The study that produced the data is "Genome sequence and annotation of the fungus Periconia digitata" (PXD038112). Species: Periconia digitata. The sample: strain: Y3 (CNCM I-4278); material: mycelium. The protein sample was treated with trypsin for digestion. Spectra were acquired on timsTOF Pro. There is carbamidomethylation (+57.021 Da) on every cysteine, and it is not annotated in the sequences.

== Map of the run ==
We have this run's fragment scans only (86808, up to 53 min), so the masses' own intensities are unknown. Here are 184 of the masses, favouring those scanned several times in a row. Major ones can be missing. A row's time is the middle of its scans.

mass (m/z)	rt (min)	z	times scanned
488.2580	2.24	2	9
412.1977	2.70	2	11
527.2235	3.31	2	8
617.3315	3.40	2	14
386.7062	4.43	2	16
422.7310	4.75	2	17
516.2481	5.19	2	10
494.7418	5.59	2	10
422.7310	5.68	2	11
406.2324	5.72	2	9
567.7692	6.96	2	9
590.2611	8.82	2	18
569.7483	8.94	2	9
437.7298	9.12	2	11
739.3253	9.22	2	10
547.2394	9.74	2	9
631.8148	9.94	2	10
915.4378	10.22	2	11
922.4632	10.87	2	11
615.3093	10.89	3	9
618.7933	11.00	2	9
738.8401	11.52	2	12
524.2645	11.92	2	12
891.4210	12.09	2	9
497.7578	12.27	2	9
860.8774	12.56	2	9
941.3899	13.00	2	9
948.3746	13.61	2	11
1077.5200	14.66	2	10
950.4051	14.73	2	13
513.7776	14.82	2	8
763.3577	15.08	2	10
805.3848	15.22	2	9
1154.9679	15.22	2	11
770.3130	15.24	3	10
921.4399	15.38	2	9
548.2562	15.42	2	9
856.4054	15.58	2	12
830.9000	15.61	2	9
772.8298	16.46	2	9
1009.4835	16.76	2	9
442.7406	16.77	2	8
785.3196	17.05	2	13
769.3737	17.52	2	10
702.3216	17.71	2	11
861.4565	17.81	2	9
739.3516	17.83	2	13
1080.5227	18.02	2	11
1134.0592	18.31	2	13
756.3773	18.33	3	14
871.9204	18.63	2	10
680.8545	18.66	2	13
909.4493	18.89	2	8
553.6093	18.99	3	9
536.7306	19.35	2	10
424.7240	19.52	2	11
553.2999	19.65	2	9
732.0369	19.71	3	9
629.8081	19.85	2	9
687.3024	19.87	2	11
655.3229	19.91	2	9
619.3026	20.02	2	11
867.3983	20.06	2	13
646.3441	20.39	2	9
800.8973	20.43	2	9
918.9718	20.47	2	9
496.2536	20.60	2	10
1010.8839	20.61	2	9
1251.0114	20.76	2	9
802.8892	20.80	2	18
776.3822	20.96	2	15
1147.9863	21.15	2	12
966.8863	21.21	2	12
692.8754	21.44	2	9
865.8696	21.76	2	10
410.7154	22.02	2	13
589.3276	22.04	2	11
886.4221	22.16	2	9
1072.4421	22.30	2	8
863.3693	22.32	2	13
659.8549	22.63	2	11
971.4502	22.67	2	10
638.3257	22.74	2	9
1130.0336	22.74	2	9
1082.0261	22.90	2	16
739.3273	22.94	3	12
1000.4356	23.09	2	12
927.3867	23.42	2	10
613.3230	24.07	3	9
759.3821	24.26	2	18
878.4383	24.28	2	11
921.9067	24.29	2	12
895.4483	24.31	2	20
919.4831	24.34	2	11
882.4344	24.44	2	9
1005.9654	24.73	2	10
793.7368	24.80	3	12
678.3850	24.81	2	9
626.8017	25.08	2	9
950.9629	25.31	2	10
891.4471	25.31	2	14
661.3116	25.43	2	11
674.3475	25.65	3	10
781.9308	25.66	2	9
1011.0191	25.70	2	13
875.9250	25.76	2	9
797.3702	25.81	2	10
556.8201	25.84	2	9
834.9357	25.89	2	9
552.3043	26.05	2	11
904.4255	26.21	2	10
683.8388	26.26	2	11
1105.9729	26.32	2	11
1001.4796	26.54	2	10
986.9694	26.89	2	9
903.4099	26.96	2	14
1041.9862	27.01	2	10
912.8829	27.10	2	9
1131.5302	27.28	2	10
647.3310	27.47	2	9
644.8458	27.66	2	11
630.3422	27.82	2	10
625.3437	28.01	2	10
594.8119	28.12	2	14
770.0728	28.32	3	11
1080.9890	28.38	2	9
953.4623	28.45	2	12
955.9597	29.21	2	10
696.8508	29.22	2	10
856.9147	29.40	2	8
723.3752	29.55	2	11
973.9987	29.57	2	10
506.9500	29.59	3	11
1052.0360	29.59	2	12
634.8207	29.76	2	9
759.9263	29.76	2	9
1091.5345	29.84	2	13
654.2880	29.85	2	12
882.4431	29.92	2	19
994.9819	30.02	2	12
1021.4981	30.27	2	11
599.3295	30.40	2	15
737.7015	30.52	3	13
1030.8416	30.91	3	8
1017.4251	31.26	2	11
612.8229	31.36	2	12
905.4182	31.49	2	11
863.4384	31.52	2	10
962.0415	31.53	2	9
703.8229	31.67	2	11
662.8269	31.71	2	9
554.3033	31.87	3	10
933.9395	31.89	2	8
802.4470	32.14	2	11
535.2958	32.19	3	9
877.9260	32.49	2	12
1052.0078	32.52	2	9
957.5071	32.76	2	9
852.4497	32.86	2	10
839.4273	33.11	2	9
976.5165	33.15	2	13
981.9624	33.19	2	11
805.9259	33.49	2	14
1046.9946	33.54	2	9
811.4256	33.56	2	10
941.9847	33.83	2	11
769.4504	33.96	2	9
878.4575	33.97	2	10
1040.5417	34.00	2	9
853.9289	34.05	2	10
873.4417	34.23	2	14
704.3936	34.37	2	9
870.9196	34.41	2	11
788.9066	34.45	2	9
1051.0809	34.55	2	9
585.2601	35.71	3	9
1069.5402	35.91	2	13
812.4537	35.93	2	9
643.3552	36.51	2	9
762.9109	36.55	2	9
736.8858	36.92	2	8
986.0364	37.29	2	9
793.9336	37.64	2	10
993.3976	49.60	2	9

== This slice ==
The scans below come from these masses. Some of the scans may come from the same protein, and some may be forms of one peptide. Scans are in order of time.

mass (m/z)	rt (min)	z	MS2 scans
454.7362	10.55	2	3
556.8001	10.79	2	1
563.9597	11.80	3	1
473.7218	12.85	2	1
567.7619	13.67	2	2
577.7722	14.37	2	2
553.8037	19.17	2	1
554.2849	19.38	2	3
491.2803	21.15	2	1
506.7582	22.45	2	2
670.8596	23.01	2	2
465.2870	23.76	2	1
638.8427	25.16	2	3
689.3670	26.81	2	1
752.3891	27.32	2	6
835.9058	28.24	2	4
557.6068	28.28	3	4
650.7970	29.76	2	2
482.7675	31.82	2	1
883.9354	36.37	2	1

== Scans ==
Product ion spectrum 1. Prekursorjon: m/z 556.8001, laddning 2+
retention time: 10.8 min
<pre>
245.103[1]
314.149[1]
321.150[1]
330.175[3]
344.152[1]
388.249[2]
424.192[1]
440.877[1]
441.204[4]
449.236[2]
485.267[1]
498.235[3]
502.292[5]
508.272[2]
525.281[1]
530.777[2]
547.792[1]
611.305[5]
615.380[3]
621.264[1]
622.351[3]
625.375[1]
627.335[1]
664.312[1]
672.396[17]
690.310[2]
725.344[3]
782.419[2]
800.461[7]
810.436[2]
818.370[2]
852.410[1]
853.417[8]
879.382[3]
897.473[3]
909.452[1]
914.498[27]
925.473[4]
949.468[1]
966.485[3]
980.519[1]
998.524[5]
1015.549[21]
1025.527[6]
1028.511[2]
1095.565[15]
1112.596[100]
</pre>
Top hit: PTNQGINQLK
Chance of being right: 99%
Source protein: Ribosomal protein L15 (PDIGIT_LOCUS3379, A0A9W4U6I8)
Labelled peaks: 344.152: internal TNQ; 388.249: y(3); 441.204: b(4); 449.236: y(8)-NH3++; 485.267: y(4)-NH3; 498.235: b(5); 502.292: y(4); 508.272: y(9)++; 547.792: precursor-H2O++; 611.305: b(6); 615.380: y(5); 672.396: y(6); 725.344: b(7); 800.461: y(7); 853.417: b(8); 897.473: y(8)-NH3; 914.498: y(8); 949.468: b(9)-NH3; 966.485: b(9); 998.524: y(9)-NH3; 1015.549: y(9); 1112.596: precursor

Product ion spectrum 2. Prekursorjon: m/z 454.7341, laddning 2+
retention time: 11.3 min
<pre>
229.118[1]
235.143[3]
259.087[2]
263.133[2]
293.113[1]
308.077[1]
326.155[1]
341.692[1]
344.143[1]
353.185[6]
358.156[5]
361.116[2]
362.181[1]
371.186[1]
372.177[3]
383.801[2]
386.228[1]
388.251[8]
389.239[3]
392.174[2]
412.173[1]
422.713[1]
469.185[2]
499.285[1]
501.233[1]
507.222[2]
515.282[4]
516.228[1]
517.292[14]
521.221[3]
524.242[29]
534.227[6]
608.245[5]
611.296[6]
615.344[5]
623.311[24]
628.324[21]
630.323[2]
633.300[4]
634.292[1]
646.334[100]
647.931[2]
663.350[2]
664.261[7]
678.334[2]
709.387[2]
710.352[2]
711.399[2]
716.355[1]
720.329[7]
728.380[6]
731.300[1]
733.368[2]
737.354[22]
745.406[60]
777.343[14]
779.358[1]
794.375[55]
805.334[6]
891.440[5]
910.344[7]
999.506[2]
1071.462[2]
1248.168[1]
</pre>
Top hit: YVEELQK
Chance of being right: 95%
Source protein: Ribosomal protein L15 (PDIGIT_LOCUS3379, A0A9W4U6I8)
Labelled peaks: 229.118: internal VE; 235.143: a(2); 263.133: b(2); 358.156: internal VEE; 371.186: internal ELQ; 388.251: y(3); 392.174: b(3); 499.285: y(4)-H2O; 517.292: y(4); 521.221: b(4); 628.324: y(5)-H2O; 634.292: b(5); 646.334: y(5); 728.380: y(6)-NH3; 745.406: y(6)

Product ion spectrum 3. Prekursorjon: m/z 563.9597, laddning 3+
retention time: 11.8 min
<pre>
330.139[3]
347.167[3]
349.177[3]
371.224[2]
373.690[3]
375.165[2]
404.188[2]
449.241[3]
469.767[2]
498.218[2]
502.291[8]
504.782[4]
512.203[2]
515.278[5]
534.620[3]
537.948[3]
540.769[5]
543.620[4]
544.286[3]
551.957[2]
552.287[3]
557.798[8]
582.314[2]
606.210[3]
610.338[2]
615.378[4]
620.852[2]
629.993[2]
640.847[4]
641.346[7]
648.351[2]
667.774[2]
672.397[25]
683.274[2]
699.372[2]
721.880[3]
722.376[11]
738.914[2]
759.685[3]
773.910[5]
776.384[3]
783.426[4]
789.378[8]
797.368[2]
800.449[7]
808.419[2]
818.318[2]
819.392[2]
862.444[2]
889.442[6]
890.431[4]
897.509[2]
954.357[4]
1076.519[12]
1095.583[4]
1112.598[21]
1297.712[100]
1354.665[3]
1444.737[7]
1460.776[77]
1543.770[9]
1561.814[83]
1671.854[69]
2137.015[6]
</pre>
Relative to scan 1, this peptide measures about 577.27 Da heavier. Recurring here: scan 1's y(4), y(5), y(6) and y(7). Moved by the same mass: that scan's b(9) to 1543.770 (b(15) here).
Top hit: GATYGKPTNQGINQLK
Chance of being right: 99%
Source protein: Ribosomal protein L15 (PDIGIT_LOCUS3379, A0A9W4U6I8)
Labelled peaks: 371.224: y(3)-NH3; 375.165: b(4)-H2O; 449.241: y(8)-NH3++; 502.291: y(4); 615.378: y(5); 620.852: y(11)++; 640.847: y(12)-NH3++; 672.397: y(6); 721.880: y(13)-H2O++; 722.376: y(13)-NH3++; 776.384: b(8); 783.426: y(7)-NH3; 800.449: y(7); 808.419: y(15)-NH3++; 890.431: b(9); 1095.583: y(10)-NH3; 1112.598: y(10); 1297.712: y(12); 1460.776: y(13); 1543.770: b(15); 1561.814: y(14)

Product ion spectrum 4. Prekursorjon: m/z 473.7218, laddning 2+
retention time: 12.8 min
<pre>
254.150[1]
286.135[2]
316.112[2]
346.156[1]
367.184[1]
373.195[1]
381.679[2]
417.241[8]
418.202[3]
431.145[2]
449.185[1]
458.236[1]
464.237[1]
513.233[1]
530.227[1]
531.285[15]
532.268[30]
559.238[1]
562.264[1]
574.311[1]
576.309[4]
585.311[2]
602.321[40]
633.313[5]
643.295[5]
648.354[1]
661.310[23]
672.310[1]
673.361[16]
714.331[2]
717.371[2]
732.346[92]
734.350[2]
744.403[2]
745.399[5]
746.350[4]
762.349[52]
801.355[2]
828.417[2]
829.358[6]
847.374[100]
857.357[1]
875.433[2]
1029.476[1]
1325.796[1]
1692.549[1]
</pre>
Top hit: VDAEDIER
Chance of being right: 99%
Source protein: Eukaryotic translation initiation factor 3 subunit F (PDIGIT_LOCUS11148, A0A9W4UKT9)
Labelled peaks: 286.135: b(3); 316.112: internal DAE; 417.241: y(3); 532.268: y(4); 643.295: b(6); 661.310: y(5); 714.331: y(6)-H2O; 732.346: y(6); 829.358: y(7)-H2O; 847.374: y(7)

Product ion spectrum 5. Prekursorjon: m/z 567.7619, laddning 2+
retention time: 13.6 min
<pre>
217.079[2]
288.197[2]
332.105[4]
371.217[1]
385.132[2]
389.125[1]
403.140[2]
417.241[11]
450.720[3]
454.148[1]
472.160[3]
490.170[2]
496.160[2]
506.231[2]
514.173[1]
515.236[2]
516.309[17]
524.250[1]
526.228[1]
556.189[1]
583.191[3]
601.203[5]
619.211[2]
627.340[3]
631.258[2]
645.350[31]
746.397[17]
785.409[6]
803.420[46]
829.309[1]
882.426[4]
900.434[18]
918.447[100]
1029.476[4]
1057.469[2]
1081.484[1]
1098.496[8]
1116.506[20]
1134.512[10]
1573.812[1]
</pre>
Top hit: SEDGTEVEIR
Chance of being right: 99%
Source protein: Eukaryotic translation initiation factor 3 subunit F (PDIGIT_LOCUS11148, A0A9W4UKT9)
Labelled peaks: 217.079: b(2); 288.197: y(2); 332.105: b(3); 389.125: b(4); 403.140: internal EDGT; 417.241: y(3); 450.720: y(8)-H2O++; 472.160: b(5)-H2O; 490.170: b(5); 515.236: y(9)-H2O++; 516.309: y(4); 524.250: y(9)++; 601.203: b(6)-H2O; 619.211: b(6); 627.340: y(5)-H2O; 645.350: y(5); 746.397: y(6); 785.409: y(7)-H2O; 803.420: y(7); 829.309: b(8)-H2O; 900.434: y(8)-H2O; 918.447: y(8); 1029.476: y(9)-H2O; 1134.512: precursor

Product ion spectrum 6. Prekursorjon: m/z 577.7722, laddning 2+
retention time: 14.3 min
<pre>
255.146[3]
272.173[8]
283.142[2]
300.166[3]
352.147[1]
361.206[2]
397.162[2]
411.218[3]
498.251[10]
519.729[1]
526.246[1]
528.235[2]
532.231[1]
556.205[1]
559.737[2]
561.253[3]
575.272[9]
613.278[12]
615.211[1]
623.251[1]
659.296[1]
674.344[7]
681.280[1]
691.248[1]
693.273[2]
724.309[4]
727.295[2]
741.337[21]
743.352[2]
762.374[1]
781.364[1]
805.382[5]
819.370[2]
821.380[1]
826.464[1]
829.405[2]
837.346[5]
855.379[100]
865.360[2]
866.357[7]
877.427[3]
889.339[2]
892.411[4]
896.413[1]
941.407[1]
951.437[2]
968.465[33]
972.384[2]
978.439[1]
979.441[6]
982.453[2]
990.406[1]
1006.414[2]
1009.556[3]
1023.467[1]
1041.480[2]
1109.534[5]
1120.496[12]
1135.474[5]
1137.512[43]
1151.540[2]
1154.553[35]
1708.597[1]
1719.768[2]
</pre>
Top hit: WINQDSTYK
Chance of being right: 99%
Source protein: Ribosomal protein L15 (PDIGIT_LOCUS3379, A0A9W4U6I8)
Labelled peaks: 272.173: a(2); 300.166: b(2); 352.147: internal STY; 411.218: y(3); 498.251: y(4); 613.278: y(5); 724.309: y(6)-NH3; 727.295: b(6)-NH3; 741.337: y(6); 855.379: y(7); 951.437: y(8)-NH3; 968.465: y(8)

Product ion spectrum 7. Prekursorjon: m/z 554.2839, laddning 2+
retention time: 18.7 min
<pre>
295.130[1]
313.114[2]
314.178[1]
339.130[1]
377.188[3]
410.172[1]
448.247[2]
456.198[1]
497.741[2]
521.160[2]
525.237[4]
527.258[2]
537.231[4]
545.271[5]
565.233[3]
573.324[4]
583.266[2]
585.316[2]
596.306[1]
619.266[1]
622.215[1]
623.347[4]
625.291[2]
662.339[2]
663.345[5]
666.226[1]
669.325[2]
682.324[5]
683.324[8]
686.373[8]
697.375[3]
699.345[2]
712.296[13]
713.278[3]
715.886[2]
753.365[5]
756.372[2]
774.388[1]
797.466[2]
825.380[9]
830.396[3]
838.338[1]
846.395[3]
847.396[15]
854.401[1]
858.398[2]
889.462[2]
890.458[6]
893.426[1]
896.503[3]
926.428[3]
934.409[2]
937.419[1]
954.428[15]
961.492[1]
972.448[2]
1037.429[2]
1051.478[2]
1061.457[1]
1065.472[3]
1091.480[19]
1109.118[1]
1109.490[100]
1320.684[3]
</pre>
Top hit: no peptide assigned

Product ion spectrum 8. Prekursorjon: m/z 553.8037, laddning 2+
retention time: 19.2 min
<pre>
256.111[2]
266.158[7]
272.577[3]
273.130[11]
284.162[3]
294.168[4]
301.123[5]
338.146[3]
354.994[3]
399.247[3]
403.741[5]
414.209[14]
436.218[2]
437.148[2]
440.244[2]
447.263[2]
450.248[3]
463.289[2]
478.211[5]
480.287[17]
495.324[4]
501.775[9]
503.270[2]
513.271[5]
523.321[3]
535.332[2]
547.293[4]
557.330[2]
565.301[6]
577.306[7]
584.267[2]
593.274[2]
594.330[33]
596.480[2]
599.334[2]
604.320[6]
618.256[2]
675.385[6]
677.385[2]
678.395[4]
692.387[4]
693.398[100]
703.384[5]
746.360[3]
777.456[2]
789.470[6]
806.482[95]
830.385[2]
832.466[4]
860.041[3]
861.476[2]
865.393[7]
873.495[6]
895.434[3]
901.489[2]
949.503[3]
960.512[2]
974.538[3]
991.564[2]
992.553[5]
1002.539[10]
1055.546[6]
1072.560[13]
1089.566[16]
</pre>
Top hit: NWIVNPVHK
Chance of being right: 99%
Source protein: Ribosomal protein L15 (PDIGIT_LOCUS3379, A0A9W4U6I8)
Labelled peaks: 266.158: y(2)-H2O; 273.130: a(2); 301.123: b(2); 403.741: y(7)++; 414.209: b(3); 480.287: y(4); 513.271: b(4); 577.306: y(5)-NH3; 594.330: y(5); 693.398: y(6); 806.482: y(7); 992.553: y(8)

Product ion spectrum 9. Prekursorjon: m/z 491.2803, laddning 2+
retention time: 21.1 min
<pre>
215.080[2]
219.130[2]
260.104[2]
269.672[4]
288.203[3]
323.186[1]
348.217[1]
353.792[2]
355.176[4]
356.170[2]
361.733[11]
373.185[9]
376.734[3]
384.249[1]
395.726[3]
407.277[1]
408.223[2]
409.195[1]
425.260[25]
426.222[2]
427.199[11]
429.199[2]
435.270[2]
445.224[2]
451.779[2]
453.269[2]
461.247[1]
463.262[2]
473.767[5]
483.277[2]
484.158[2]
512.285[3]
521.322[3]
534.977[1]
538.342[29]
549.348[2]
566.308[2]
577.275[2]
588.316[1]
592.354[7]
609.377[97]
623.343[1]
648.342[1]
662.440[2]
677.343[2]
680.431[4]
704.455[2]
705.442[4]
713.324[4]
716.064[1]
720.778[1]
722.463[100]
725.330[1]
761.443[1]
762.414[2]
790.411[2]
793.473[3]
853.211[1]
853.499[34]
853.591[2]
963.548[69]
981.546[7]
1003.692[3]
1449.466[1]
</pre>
Top hit: QMLALHLR
Chance of being right: 99%
Source protein: Eukaryotic translation initiation factor 3 subunit F (PDIGIT_LOCUS11148, A0A9W4UKT9)
Labelled peaks: 260.104: b(2); 269.672: y(4)++; 288.203: y(2); 355.176: b(3)-H2O; 361.733: y(6)++; 373.185: b(3); 425.260: y(3); 427.199: b(4)-NH3; 435.270: internal LALH; 521.322: y(4)-NH3; 538.342: y(4); 592.354: y(5)-NH3; 609.377: y(5); 677.343: b(6)-NH3; 705.442: y(6)-NH3; 722.463: y(6); 790.411: b(7)-NH3; 853.499: y(7)

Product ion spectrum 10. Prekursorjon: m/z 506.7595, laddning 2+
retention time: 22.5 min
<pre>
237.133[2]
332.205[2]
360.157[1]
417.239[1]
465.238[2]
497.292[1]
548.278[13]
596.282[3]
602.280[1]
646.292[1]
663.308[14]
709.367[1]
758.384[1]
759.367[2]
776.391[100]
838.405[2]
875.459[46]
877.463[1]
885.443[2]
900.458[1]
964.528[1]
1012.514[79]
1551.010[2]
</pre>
Top hit: HVLDMLER
Chance of being right: 99%
Source protein: Eukaryotic translation initiation factor 3 subunit F (PDIGIT_LOCUS11148, A0A9W4UKT9)
Labelled peaks: 237.133: b(2); 332.205: b(3)-H2O; 360.157: internal LDM; 417.239: y(3); 465.238: b(4); 548.278: y(4); 596.282: b(5); 663.308: y(5); 709.367: b(6); 758.384: y(6)-H2O; 759.367: y(6)-NH3; 776.391: y(6); 838.405: b(7); 875.459: y(7); 1012.514: precursor

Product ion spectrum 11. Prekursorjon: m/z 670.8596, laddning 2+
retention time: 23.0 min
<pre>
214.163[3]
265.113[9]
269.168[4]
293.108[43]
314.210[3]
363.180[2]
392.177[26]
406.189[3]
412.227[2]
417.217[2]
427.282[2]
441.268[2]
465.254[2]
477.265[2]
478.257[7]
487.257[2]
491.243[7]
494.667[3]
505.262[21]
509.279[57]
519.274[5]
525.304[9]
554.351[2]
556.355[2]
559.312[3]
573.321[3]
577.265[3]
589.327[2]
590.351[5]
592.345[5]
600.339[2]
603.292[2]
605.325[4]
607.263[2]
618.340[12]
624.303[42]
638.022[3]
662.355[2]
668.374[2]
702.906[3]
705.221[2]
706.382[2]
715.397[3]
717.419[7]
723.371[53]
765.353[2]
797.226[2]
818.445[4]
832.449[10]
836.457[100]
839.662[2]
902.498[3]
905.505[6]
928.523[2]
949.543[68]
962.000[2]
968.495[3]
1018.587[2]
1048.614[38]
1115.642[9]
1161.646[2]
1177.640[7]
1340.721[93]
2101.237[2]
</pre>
Top hit: YEVILVDPQHK
Chance of being right: 99%
Source protein: Ribosomal protein L15 (PDIGIT_LOCUS3379, A0A9W4U6I8)
Labelled peaks: 265.113: a(2); 293.108: b(2); 392.177: b(3); 412.227: y(3); 441.268: internal ILVD; 477.265: a(4); 487.257: b(4)-H2O; 505.262: b(4); 509.279: y(4); 589.327: y(10)++; 590.351: a(5); 600.339: b(5)-H2O; 618.340: b(5); 624.303: y(5); 662.355: precursor-NH3++; 717.419: b(6); 723.371: y(6); 818.445: y(7)-H2O; 832.449: b(7); 836.457: y(7); 949.543: y(8); 1048.614: y(9); 1177.640: y(10)

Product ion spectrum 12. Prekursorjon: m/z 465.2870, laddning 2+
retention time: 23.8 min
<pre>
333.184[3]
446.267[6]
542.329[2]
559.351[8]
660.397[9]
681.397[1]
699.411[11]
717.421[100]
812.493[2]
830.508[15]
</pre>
Top hit: VIGTLLGTR
Chance of being right: 99%
Source protein: Eukaryotic translation initiation factor 3 subunit F (PDIGIT_LOCUS11148, A0A9W4UKT9)
Labelled peaks: 333.184: y(3); 446.267: y(4); 542.329: y(5)-NH3; 559.351: y(5); 660.397: y(6); 699.411: y(7)-H2O; 717.421: y(7); 812.493: y(8)-H2O; 830.508: y(8)

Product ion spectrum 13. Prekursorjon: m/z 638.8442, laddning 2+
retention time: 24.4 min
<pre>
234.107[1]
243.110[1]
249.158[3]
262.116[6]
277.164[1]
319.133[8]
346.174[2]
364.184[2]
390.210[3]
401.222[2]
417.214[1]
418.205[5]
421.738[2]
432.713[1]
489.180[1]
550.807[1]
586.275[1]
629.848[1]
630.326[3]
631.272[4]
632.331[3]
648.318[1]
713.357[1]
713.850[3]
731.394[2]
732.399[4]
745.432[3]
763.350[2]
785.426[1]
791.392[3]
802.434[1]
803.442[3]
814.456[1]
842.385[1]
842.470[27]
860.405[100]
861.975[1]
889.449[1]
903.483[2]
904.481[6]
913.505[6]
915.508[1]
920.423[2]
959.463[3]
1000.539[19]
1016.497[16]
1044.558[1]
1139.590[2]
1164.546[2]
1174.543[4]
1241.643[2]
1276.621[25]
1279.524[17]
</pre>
Top hit: YISAPIGVTAER
Chance of being right: 90%
Source protein: Eukaryotic translation initiation factor 3 subunit F (PDIGIT_LOCUS11148, A0A9W4UKT9)
Labelled peaks: 249.158: a(2); 346.174: b(3)-H2O; 364.184: b(3); 417.214: b(4)-H2O; 421.738: y(8)++; 629.848: precursor-H2O++; 630.326: precursor-NH3++; 632.331: y(6); 842.470: y(8); 913.505: y(9); 1000.539: y(10)

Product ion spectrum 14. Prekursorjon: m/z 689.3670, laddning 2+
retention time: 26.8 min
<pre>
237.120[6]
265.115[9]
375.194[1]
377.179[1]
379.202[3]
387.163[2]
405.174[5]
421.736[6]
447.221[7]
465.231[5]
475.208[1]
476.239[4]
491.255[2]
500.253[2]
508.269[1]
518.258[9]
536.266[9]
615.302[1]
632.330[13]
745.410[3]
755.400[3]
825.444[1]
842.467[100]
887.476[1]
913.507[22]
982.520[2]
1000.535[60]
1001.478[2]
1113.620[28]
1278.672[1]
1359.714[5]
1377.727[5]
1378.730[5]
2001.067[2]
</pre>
Relative to scan 13, the neutral mass is about 101.05 Da heavier. Shared peaks include that scan's y(6), y(8), y(8)++, y(9) and y(10). Moved by the same mass: that scan's b(3) to 465.231 (b(4) here).
Top hit: TYISAPIGVTAER
Chance of being right: 99%
Source protein: Eukaryotic translation initiation factor 3 subunit F (PDIGIT_LOCUS11148, A0A9W4UKT9)
Labelled peaks: 237.120: a(2); 265.115: b(2); 375.194: y(3); 421.736: y(8)++; 447.221: b(4)-H2O; 465.231: b(4); 476.239: y(4); 508.269: a(5); 518.258: b(5)-H2O; 536.266: b(5); 615.302: b(6)-H2O; 632.330: y(6); 745.410: y(7); 825.444: y(8)-NH3; 842.467: y(8); 913.507: y(9); 982.520: y(10)-H2O; 1000.535: y(10); 1113.620: y(11); 1377.727: precursor; 1378.730: precursor iso1

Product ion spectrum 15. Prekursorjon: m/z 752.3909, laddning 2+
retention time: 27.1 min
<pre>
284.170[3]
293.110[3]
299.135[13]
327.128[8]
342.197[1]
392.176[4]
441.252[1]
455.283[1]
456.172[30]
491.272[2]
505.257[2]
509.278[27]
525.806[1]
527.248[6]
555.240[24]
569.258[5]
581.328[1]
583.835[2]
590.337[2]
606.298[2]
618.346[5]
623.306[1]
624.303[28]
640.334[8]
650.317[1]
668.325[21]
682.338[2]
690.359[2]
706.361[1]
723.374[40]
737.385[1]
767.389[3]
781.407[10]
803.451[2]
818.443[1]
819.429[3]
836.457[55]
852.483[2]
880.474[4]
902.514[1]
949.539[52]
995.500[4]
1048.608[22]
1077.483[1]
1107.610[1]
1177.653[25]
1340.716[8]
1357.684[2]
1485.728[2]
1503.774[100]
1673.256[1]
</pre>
Relative to scan 11, this peptide measures about 163.06 Da heavier. Shared peaks include scan 11's y(4), y(5), y(6), y(7), y(8), y(9) and y(10). Shifted by that mass: that scan's b(2) to 456.172 (b(3) here), b(3) to 555.240 (b(4) here), b(4) to 668.325 (b(5) here), b(5) to 781.407 (b(6) here), b(6) to 880.474 (b(7) here).
Top hit: YYEVILVDPQHK
Chance of being right: 99%
Source protein: Ribosomal protein L15 (PDIGIT_LOCUS3379, A0A9W4U6I8)
Labelled peaks: 284.170: y(2); 293.110: internal YE; 299.135: a(2); 327.128: b(2); 342.197: internal EVI; 392.176: internal YEV; 455.283: internal EVIL; 456.172: b(3); 491.272: y(4)-H2O; 509.278: y(4); 527.248: a(4); 555.240: b(4); 606.298: y(5)-H2O; 624.303: y(5); 650.317: b(5)-H2O; 668.325: b(5); 723.374: y(6); 781.407: b(6); 818.443: y(7)-H2O; 819.429: y(7)-NH3; 836.457: y(7); 852.483: a(7); 880.474: b(7); 949.539: y(8); 995.500: b(8); 1048.608: y(9); 1177.653: y(10); 1340.716: y(11); 1357.684: b(11); 1503.774: precursor

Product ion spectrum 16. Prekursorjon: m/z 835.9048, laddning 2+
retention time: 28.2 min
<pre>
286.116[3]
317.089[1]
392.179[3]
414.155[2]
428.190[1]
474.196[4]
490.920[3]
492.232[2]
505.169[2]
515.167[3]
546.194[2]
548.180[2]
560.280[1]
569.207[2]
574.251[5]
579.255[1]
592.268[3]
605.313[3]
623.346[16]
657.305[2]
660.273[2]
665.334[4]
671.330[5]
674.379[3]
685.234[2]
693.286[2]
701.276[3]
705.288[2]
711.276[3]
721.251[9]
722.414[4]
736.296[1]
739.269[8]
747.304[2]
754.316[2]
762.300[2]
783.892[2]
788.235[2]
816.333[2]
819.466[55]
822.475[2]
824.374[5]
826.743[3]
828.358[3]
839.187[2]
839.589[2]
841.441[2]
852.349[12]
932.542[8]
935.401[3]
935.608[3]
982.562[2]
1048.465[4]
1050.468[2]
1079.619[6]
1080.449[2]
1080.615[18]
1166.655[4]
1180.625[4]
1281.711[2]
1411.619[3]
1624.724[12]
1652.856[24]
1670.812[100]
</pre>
Top hit: AADSCSFIPVPHELK
Chance of being right: 99%
Source protein: Eukaryotic translation initiation factor 3 subunit F (PDIGIT_LOCUS11148, A0A9W4UKT9)
Labelled peaks: 505.169: b(5); 560.280: internal PVPHE; 623.346: y(5); 711.276: a(7); 721.251: b(7)-H2O; 722.414: y(6); 739.269: b(7); 819.466: y(7); 852.349: b(8); 932.542: y(8); 1048.465: b(10); 1079.619: y(9); 1166.655: y(10); 1411.619: b(13); 1670.812: precursor

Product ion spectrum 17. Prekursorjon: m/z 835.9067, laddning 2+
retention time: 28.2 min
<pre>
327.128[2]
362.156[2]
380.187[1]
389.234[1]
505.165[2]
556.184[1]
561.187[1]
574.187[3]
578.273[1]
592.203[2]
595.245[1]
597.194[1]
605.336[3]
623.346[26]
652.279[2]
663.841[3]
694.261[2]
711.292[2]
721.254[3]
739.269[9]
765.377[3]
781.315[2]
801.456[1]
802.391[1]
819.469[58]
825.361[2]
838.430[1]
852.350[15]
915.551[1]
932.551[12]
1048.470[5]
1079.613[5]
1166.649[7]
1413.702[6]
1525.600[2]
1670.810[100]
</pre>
The same precursor as scan 16 and at about the same time. Shared peaks include scan 16's b(7), b(8), b(10), y(5), y(7), y(8), y(9) and y(10).
Top hit: AADSCSFIPVPHELK
Chance of being right: 99%
Source protein: Eukaryotic translation initiation factor 3 subunit F (PDIGIT_LOCUS11148, A0A9W4UKT9)
Labelled peaks: 327.128: b(4)-H2O; 389.234: y(3); 505.165: b(5); 574.187: b(6)-H2O; 592.203: b(6); 605.336: y(5)-H2O; 623.346: y(5); 663.841: y(11)++; 721.254: b(7)-H2O; 739.269: b(7); 801.456: y(7)-H2O; 819.469: y(7); 852.350: b(8); 932.551: y(8); 1048.470: b(10); 1079.613: y(9); 1166.649: y(10); 1413.702: y(12); 1670.810: precursor

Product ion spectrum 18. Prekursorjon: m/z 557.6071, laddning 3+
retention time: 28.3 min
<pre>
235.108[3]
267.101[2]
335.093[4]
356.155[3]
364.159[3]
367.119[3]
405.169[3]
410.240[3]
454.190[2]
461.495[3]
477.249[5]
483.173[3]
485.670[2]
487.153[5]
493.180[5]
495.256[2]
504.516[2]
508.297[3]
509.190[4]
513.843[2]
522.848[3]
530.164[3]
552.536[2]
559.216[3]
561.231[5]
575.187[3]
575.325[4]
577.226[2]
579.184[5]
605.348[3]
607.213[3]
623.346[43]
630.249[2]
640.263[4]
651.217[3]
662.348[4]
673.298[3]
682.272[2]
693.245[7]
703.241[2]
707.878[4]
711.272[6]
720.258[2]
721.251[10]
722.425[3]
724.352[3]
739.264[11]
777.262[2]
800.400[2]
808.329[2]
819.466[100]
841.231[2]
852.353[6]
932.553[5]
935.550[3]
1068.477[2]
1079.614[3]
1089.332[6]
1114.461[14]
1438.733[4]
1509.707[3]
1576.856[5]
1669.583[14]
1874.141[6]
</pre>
The same neutral mass as scan 17, in a different charge state and at about the same time. Recurring here: that scan's b(7), b(8), y(5), y(7), y(8) and y(9).
Top hit: AADSCSFIPVPHELK
Chance of being right: 90%
Source protein: Eukaryotic translation initiation factor 3 subunit F (PDIGIT_LOCUS11148, A0A9W4UKT9)
Labelled peaks: 235.108: internal SF; 364.159: internal PHE; 410.240: y(7)++; 487.153: b(5)-H2O; 508.297: y(4)-H2O; 575.325: y(10)-NH3++; 605.348: y(5)-H2O; 623.346: y(5); 711.272: a(7); 721.251: b(7)-H2O; 722.425: y(6); 739.264: b(7); 800.400: y(14)++; 819.466: y(7); 852.353: b(8); 932.553: y(8); 1079.614: y(9)

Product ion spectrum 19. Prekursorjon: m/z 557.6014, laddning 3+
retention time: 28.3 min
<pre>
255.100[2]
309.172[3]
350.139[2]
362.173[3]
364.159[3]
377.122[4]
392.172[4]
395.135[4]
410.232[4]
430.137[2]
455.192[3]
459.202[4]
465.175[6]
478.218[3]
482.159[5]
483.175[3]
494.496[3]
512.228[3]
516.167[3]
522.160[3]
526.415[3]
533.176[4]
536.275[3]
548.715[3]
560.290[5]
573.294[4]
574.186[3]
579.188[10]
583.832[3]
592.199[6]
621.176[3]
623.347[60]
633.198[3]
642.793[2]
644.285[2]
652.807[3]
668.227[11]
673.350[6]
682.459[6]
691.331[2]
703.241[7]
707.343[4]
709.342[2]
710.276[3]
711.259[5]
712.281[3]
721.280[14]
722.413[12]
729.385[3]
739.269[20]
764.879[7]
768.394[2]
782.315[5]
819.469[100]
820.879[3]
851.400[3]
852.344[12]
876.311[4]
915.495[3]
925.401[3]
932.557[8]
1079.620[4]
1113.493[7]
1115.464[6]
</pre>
The same neutral mass as scan 16, in a different charge state and at about the same time. Shared peaks include that scan's b(7), b(8), y(5), y(6), y(7), y(8) and y(9).
Top hit: AADSCSFIPVPHELK
Chance of being right: 99%
Source protein: Eukaryotic translation initiation factor 3 subunit F (PDIGIT_LOCUS11148, A0A9W4UKT9)
Labelled peaks: 364.159: internal PHE; 395.135: internal CSF; 410.232: y(7)++; 574.186: b(6)-H2O; 583.832: y(10)++; 592.199: b(6); 623.347: y(5); 722.413: y(6); 739.269: b(7); 764.879: y(13)++; 819.469: y(7); 852.344: b(8); 932.557: y(8); 1079.620: y(9)

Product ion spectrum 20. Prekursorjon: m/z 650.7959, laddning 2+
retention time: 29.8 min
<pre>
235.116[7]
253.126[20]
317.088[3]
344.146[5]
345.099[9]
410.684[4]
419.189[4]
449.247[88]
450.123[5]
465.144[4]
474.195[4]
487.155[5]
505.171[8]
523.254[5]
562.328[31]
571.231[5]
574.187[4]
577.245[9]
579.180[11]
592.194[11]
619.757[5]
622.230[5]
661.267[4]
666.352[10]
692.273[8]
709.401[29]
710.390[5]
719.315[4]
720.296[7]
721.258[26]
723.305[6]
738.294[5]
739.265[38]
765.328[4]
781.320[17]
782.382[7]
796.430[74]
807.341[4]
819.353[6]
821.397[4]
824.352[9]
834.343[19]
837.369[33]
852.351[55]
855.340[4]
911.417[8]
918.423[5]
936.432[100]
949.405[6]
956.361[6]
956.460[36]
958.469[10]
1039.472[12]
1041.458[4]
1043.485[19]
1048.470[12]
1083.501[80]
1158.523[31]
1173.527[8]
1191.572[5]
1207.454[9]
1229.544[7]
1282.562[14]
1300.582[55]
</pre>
Against scan 19, this peptide measures about 370.21 Da lighter. The peaks in common include scan 19's b(6), b(7) and b(8). Shifted by that mass: that scan's y(9) to 709.401 (y(6) here).
Top hit: AADSCSFIPVPH
Chance of being right: 99%
Source protein: Eukaryotic translation initiation factor 3 subunit F (PDIGIT_LOCUS11148, A0A9W4UKT9)
Labelled peaks: 235.116: y(2)-H2O; 253.126: y(2); 449.247: y(4); 450.123: internal DSCS; 487.155: b(5)-H2O; 505.171: b(5); 562.328: y(5); 574.187: b(6)-H2O; 592.194: b(6); 709.401: y(6); 721.258: b(7)-H2O; 739.265: b(7); 796.430: y(7); 824.352: a(8); 834.343: b(8)-H2O; 852.351: b(8); 949.405: b(9); 956.460: y(8); 1043.485: y(9); 1048.470: b(10); 1158.523: y(10); 1229.544: y(11); 1300.582: precursor

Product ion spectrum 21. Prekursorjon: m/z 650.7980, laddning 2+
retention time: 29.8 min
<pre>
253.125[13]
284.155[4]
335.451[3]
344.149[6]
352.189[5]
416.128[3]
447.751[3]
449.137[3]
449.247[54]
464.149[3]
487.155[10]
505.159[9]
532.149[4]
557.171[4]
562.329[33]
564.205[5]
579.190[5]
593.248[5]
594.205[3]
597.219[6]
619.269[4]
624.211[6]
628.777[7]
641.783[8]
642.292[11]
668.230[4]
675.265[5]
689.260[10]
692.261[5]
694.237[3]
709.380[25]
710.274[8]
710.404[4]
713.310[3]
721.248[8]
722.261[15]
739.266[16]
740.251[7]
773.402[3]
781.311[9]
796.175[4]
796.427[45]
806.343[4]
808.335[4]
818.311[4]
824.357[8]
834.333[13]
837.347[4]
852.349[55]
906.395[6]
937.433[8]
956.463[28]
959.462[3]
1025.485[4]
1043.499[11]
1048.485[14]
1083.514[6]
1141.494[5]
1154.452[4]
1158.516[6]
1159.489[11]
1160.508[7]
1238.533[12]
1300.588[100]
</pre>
Same precursor as scan 20 and at about the same time. Shared peaks include that scan's b(10), y(2), y(4), y(5), y(7), y(8), y(9) and y(10).
Top hit: AADSCSFIPVPH
Chance of being right: 99%
Source protein: Eukaryotic translation initiation factor 3 subunit F (PDIGIT_LOCUS11148, A0A9W4UKT9)
Labelled peaks: 253.125: y(2); 352.189: y(3); 449.247: y(4); 487.155: b(5)-H2O; 505.159: b(5); 562.329: y(5); 641.783: precursor-H2O++; 642.292: precursor-NH3++; 721.248: b(7)-H2O; 739.266: b(7); 796.427: y(7); 824.357: a(8); 834.333: b(8)-H2O; 852.349: b(8); 956.463: y(8); 1025.485: y(9)-H2O; 1043.499: y(9); 1048.485: b(10); 1158.516: y(10); 1300.588: precursor

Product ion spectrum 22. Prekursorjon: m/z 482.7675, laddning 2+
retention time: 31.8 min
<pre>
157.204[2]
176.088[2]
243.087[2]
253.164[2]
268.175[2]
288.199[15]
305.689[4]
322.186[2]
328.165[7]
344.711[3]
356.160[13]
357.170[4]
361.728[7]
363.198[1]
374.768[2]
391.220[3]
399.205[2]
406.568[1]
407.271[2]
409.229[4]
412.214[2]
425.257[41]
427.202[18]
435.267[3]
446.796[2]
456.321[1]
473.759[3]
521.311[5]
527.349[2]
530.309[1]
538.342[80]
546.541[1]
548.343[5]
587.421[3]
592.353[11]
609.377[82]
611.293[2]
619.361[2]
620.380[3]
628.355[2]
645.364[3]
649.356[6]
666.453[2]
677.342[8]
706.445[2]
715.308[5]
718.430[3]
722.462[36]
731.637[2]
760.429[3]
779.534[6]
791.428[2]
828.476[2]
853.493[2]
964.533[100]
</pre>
Relative to scan 9, this peptide measures about 17.03 Da lighter. Shared peaks include scan 9's y(2), y(3), y(4), y(5), y(6), y(6)++ and y(7). Shifted by that mass: scan 9's b(3) to 356.160.
Top hit: [Gln->pyro-Glu]-QMLALHLR
Chance of being right: 99%
Source protein: Eukaryotic translation initiation factor 3 subunit F (PDIGIT_LOCUS11148, A0A9W4UKT9)
Labelled peaks: 288.199: y(2); 322.186: internal ALH; 328.165: a(3); 356.160: b(3); 361.728: y(6)++; 399.205: a(4); 425.257: y(3); 427.202: b(4); 435.267: internal LALH; 473.759: precursor-H2O++; 521.311: y(4)-NH3; 538.342: y(4); 592.353: y(5)-NH3; 609.377: y(5); 677.342: b(6); 722.462: y(6); 853.493: y(7); 964.533: precursor

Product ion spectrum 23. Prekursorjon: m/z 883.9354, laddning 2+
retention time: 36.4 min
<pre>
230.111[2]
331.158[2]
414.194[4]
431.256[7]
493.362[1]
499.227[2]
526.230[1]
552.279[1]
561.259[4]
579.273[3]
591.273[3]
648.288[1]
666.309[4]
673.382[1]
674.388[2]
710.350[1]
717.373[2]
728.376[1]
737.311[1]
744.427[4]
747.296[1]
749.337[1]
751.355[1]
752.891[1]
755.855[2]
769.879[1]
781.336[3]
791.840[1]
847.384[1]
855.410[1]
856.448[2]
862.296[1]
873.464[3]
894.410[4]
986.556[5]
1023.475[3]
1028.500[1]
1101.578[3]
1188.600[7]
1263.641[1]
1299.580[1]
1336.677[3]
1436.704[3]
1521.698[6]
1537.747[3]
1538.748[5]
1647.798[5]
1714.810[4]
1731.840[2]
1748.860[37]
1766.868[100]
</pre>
Top hit: TQTTFSDLEALENAVK
Chance of being right: 99%
Source protein: Eukaryotic translation initiation factor 3 subunit F (PDIGIT_LOCUS11148, A0A9W4UKT9)
Labelled peaks: 230.111: b(2); 331.158: b(3); 414.194: b(4)-H2O; 431.256: y(4); 561.259: b(5)-H2O; 579.273: b(5); 648.288: b(6)-H2O; 666.309: b(6); 673.382: y(6); 710.350: y(13)-NH3++; 744.427: y(7); 781.336: b(7); 856.448: y(8)-NH3; 873.464: y(8); 894.410: b(8); 986.556: y(9); 1023.475: b(9); 1101.578: y(10); 1188.600: y(11); 1436.704: y(13); 1521.698: b(14); 1537.747: y(14); 1538.748: y(14) iso1; 1647.798: y(15)-H2O; 1766.868: precursor

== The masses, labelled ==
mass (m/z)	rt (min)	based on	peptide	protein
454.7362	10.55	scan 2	YVEELQK	Ribosomal protein L15 (A0A9W4U6I8)
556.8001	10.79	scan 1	PTNQGINQLK	Ribosomal protein L15 (A0A9W4U6I8)
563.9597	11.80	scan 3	GATYGKPTNQGINQLK	Ribosomal protein L15 (A0A9W4U6I8)
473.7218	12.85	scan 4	VDAEDIER	Eukaryotic translation initiation factor 3 subunit F (A0A9W4UKT9)
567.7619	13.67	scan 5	SEDGTEVEIR	Eukaryotic translation initiation factor 3 subunit F (A0A9W4UKT9)
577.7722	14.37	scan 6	WINQDSTYK	Ribosomal protein L15 (A0A9W4U6I8)
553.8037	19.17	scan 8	NWIVNPVHK	Ribosomal protein L15 (A0A9W4U6I8)
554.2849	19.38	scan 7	not assigned	-
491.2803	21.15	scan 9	QMLALHLR	Eukaryotic translation initiation factor 3 subunit F (A0A9W4UKT9)
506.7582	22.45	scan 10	HVLDMLER	Eukaryotic translation initiation factor 3 subunit F (A0A9W4UKT9)
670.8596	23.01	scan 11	YEVILVDPQHK	Ribosomal protein L15 (A0A9W4U6I8)
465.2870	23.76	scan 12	VIGTLLGTR	Eukaryotic translation initiation factor 3 subunit F (A0A9W4UKT9)
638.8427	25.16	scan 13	YISAPIGVTAER	Eukaryotic translation initiation factor 3 subunit F (A0A9W4UKT9)
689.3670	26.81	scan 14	TYISAPIGVTAER	Eukaryotic translation initiation factor 3 subunit F (A0A9W4UKT9)
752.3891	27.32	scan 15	YYEVILVDPQHK	Ribosomal protein L15 (A0A9W4U6I8)
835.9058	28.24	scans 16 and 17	AADSCSFIPVPHELK	Eukaryotic translation initiation factor 3 subunit F (A0A9W4UKT9)
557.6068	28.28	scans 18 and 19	AADSCSFIPVPHELK	Eukaryotic translation initiation factor 3 subunit F (A0A9W4UKT9)
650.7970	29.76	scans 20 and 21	AADSCSFIPVPH	Eukaryotic translation initiation factor 3 subunit F (A0A9W4UKT9)
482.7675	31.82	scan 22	[Gln->pyro-Glu]-QMLALHLR	Eukaryotic translation initiation factor 3 subunit F (A0A9W4UKT9)
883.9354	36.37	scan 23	TQTTFSDLEALENAVK	Eukaryotic translation initiation factor 3 subunit F (A0A9W4UKT9)

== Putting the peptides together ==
- Scans 1, 2, 3, 6, 8, 11 and 15: 7 peptides of Ribosomal protein L15 (PDIGIT_LOCUS3379, A0A9W4U6I8). These scans cover residues 6-12, 78-93, 120-140 and 149-157 of its 203 residues.
- Scans 4, 5, 9, 10, 12, 13, 14, 16, 17, 18, 19, 20, 21, 22 and 23: 10 peptides of Eukaryotic translation initiation factor 3 subunit F (PDIGIT_LOCUS11148, A0A9W4UKT9). These scans cover residues 101-119, 142-149, 206-233, 255-278 and 311-318 of its 404 residues.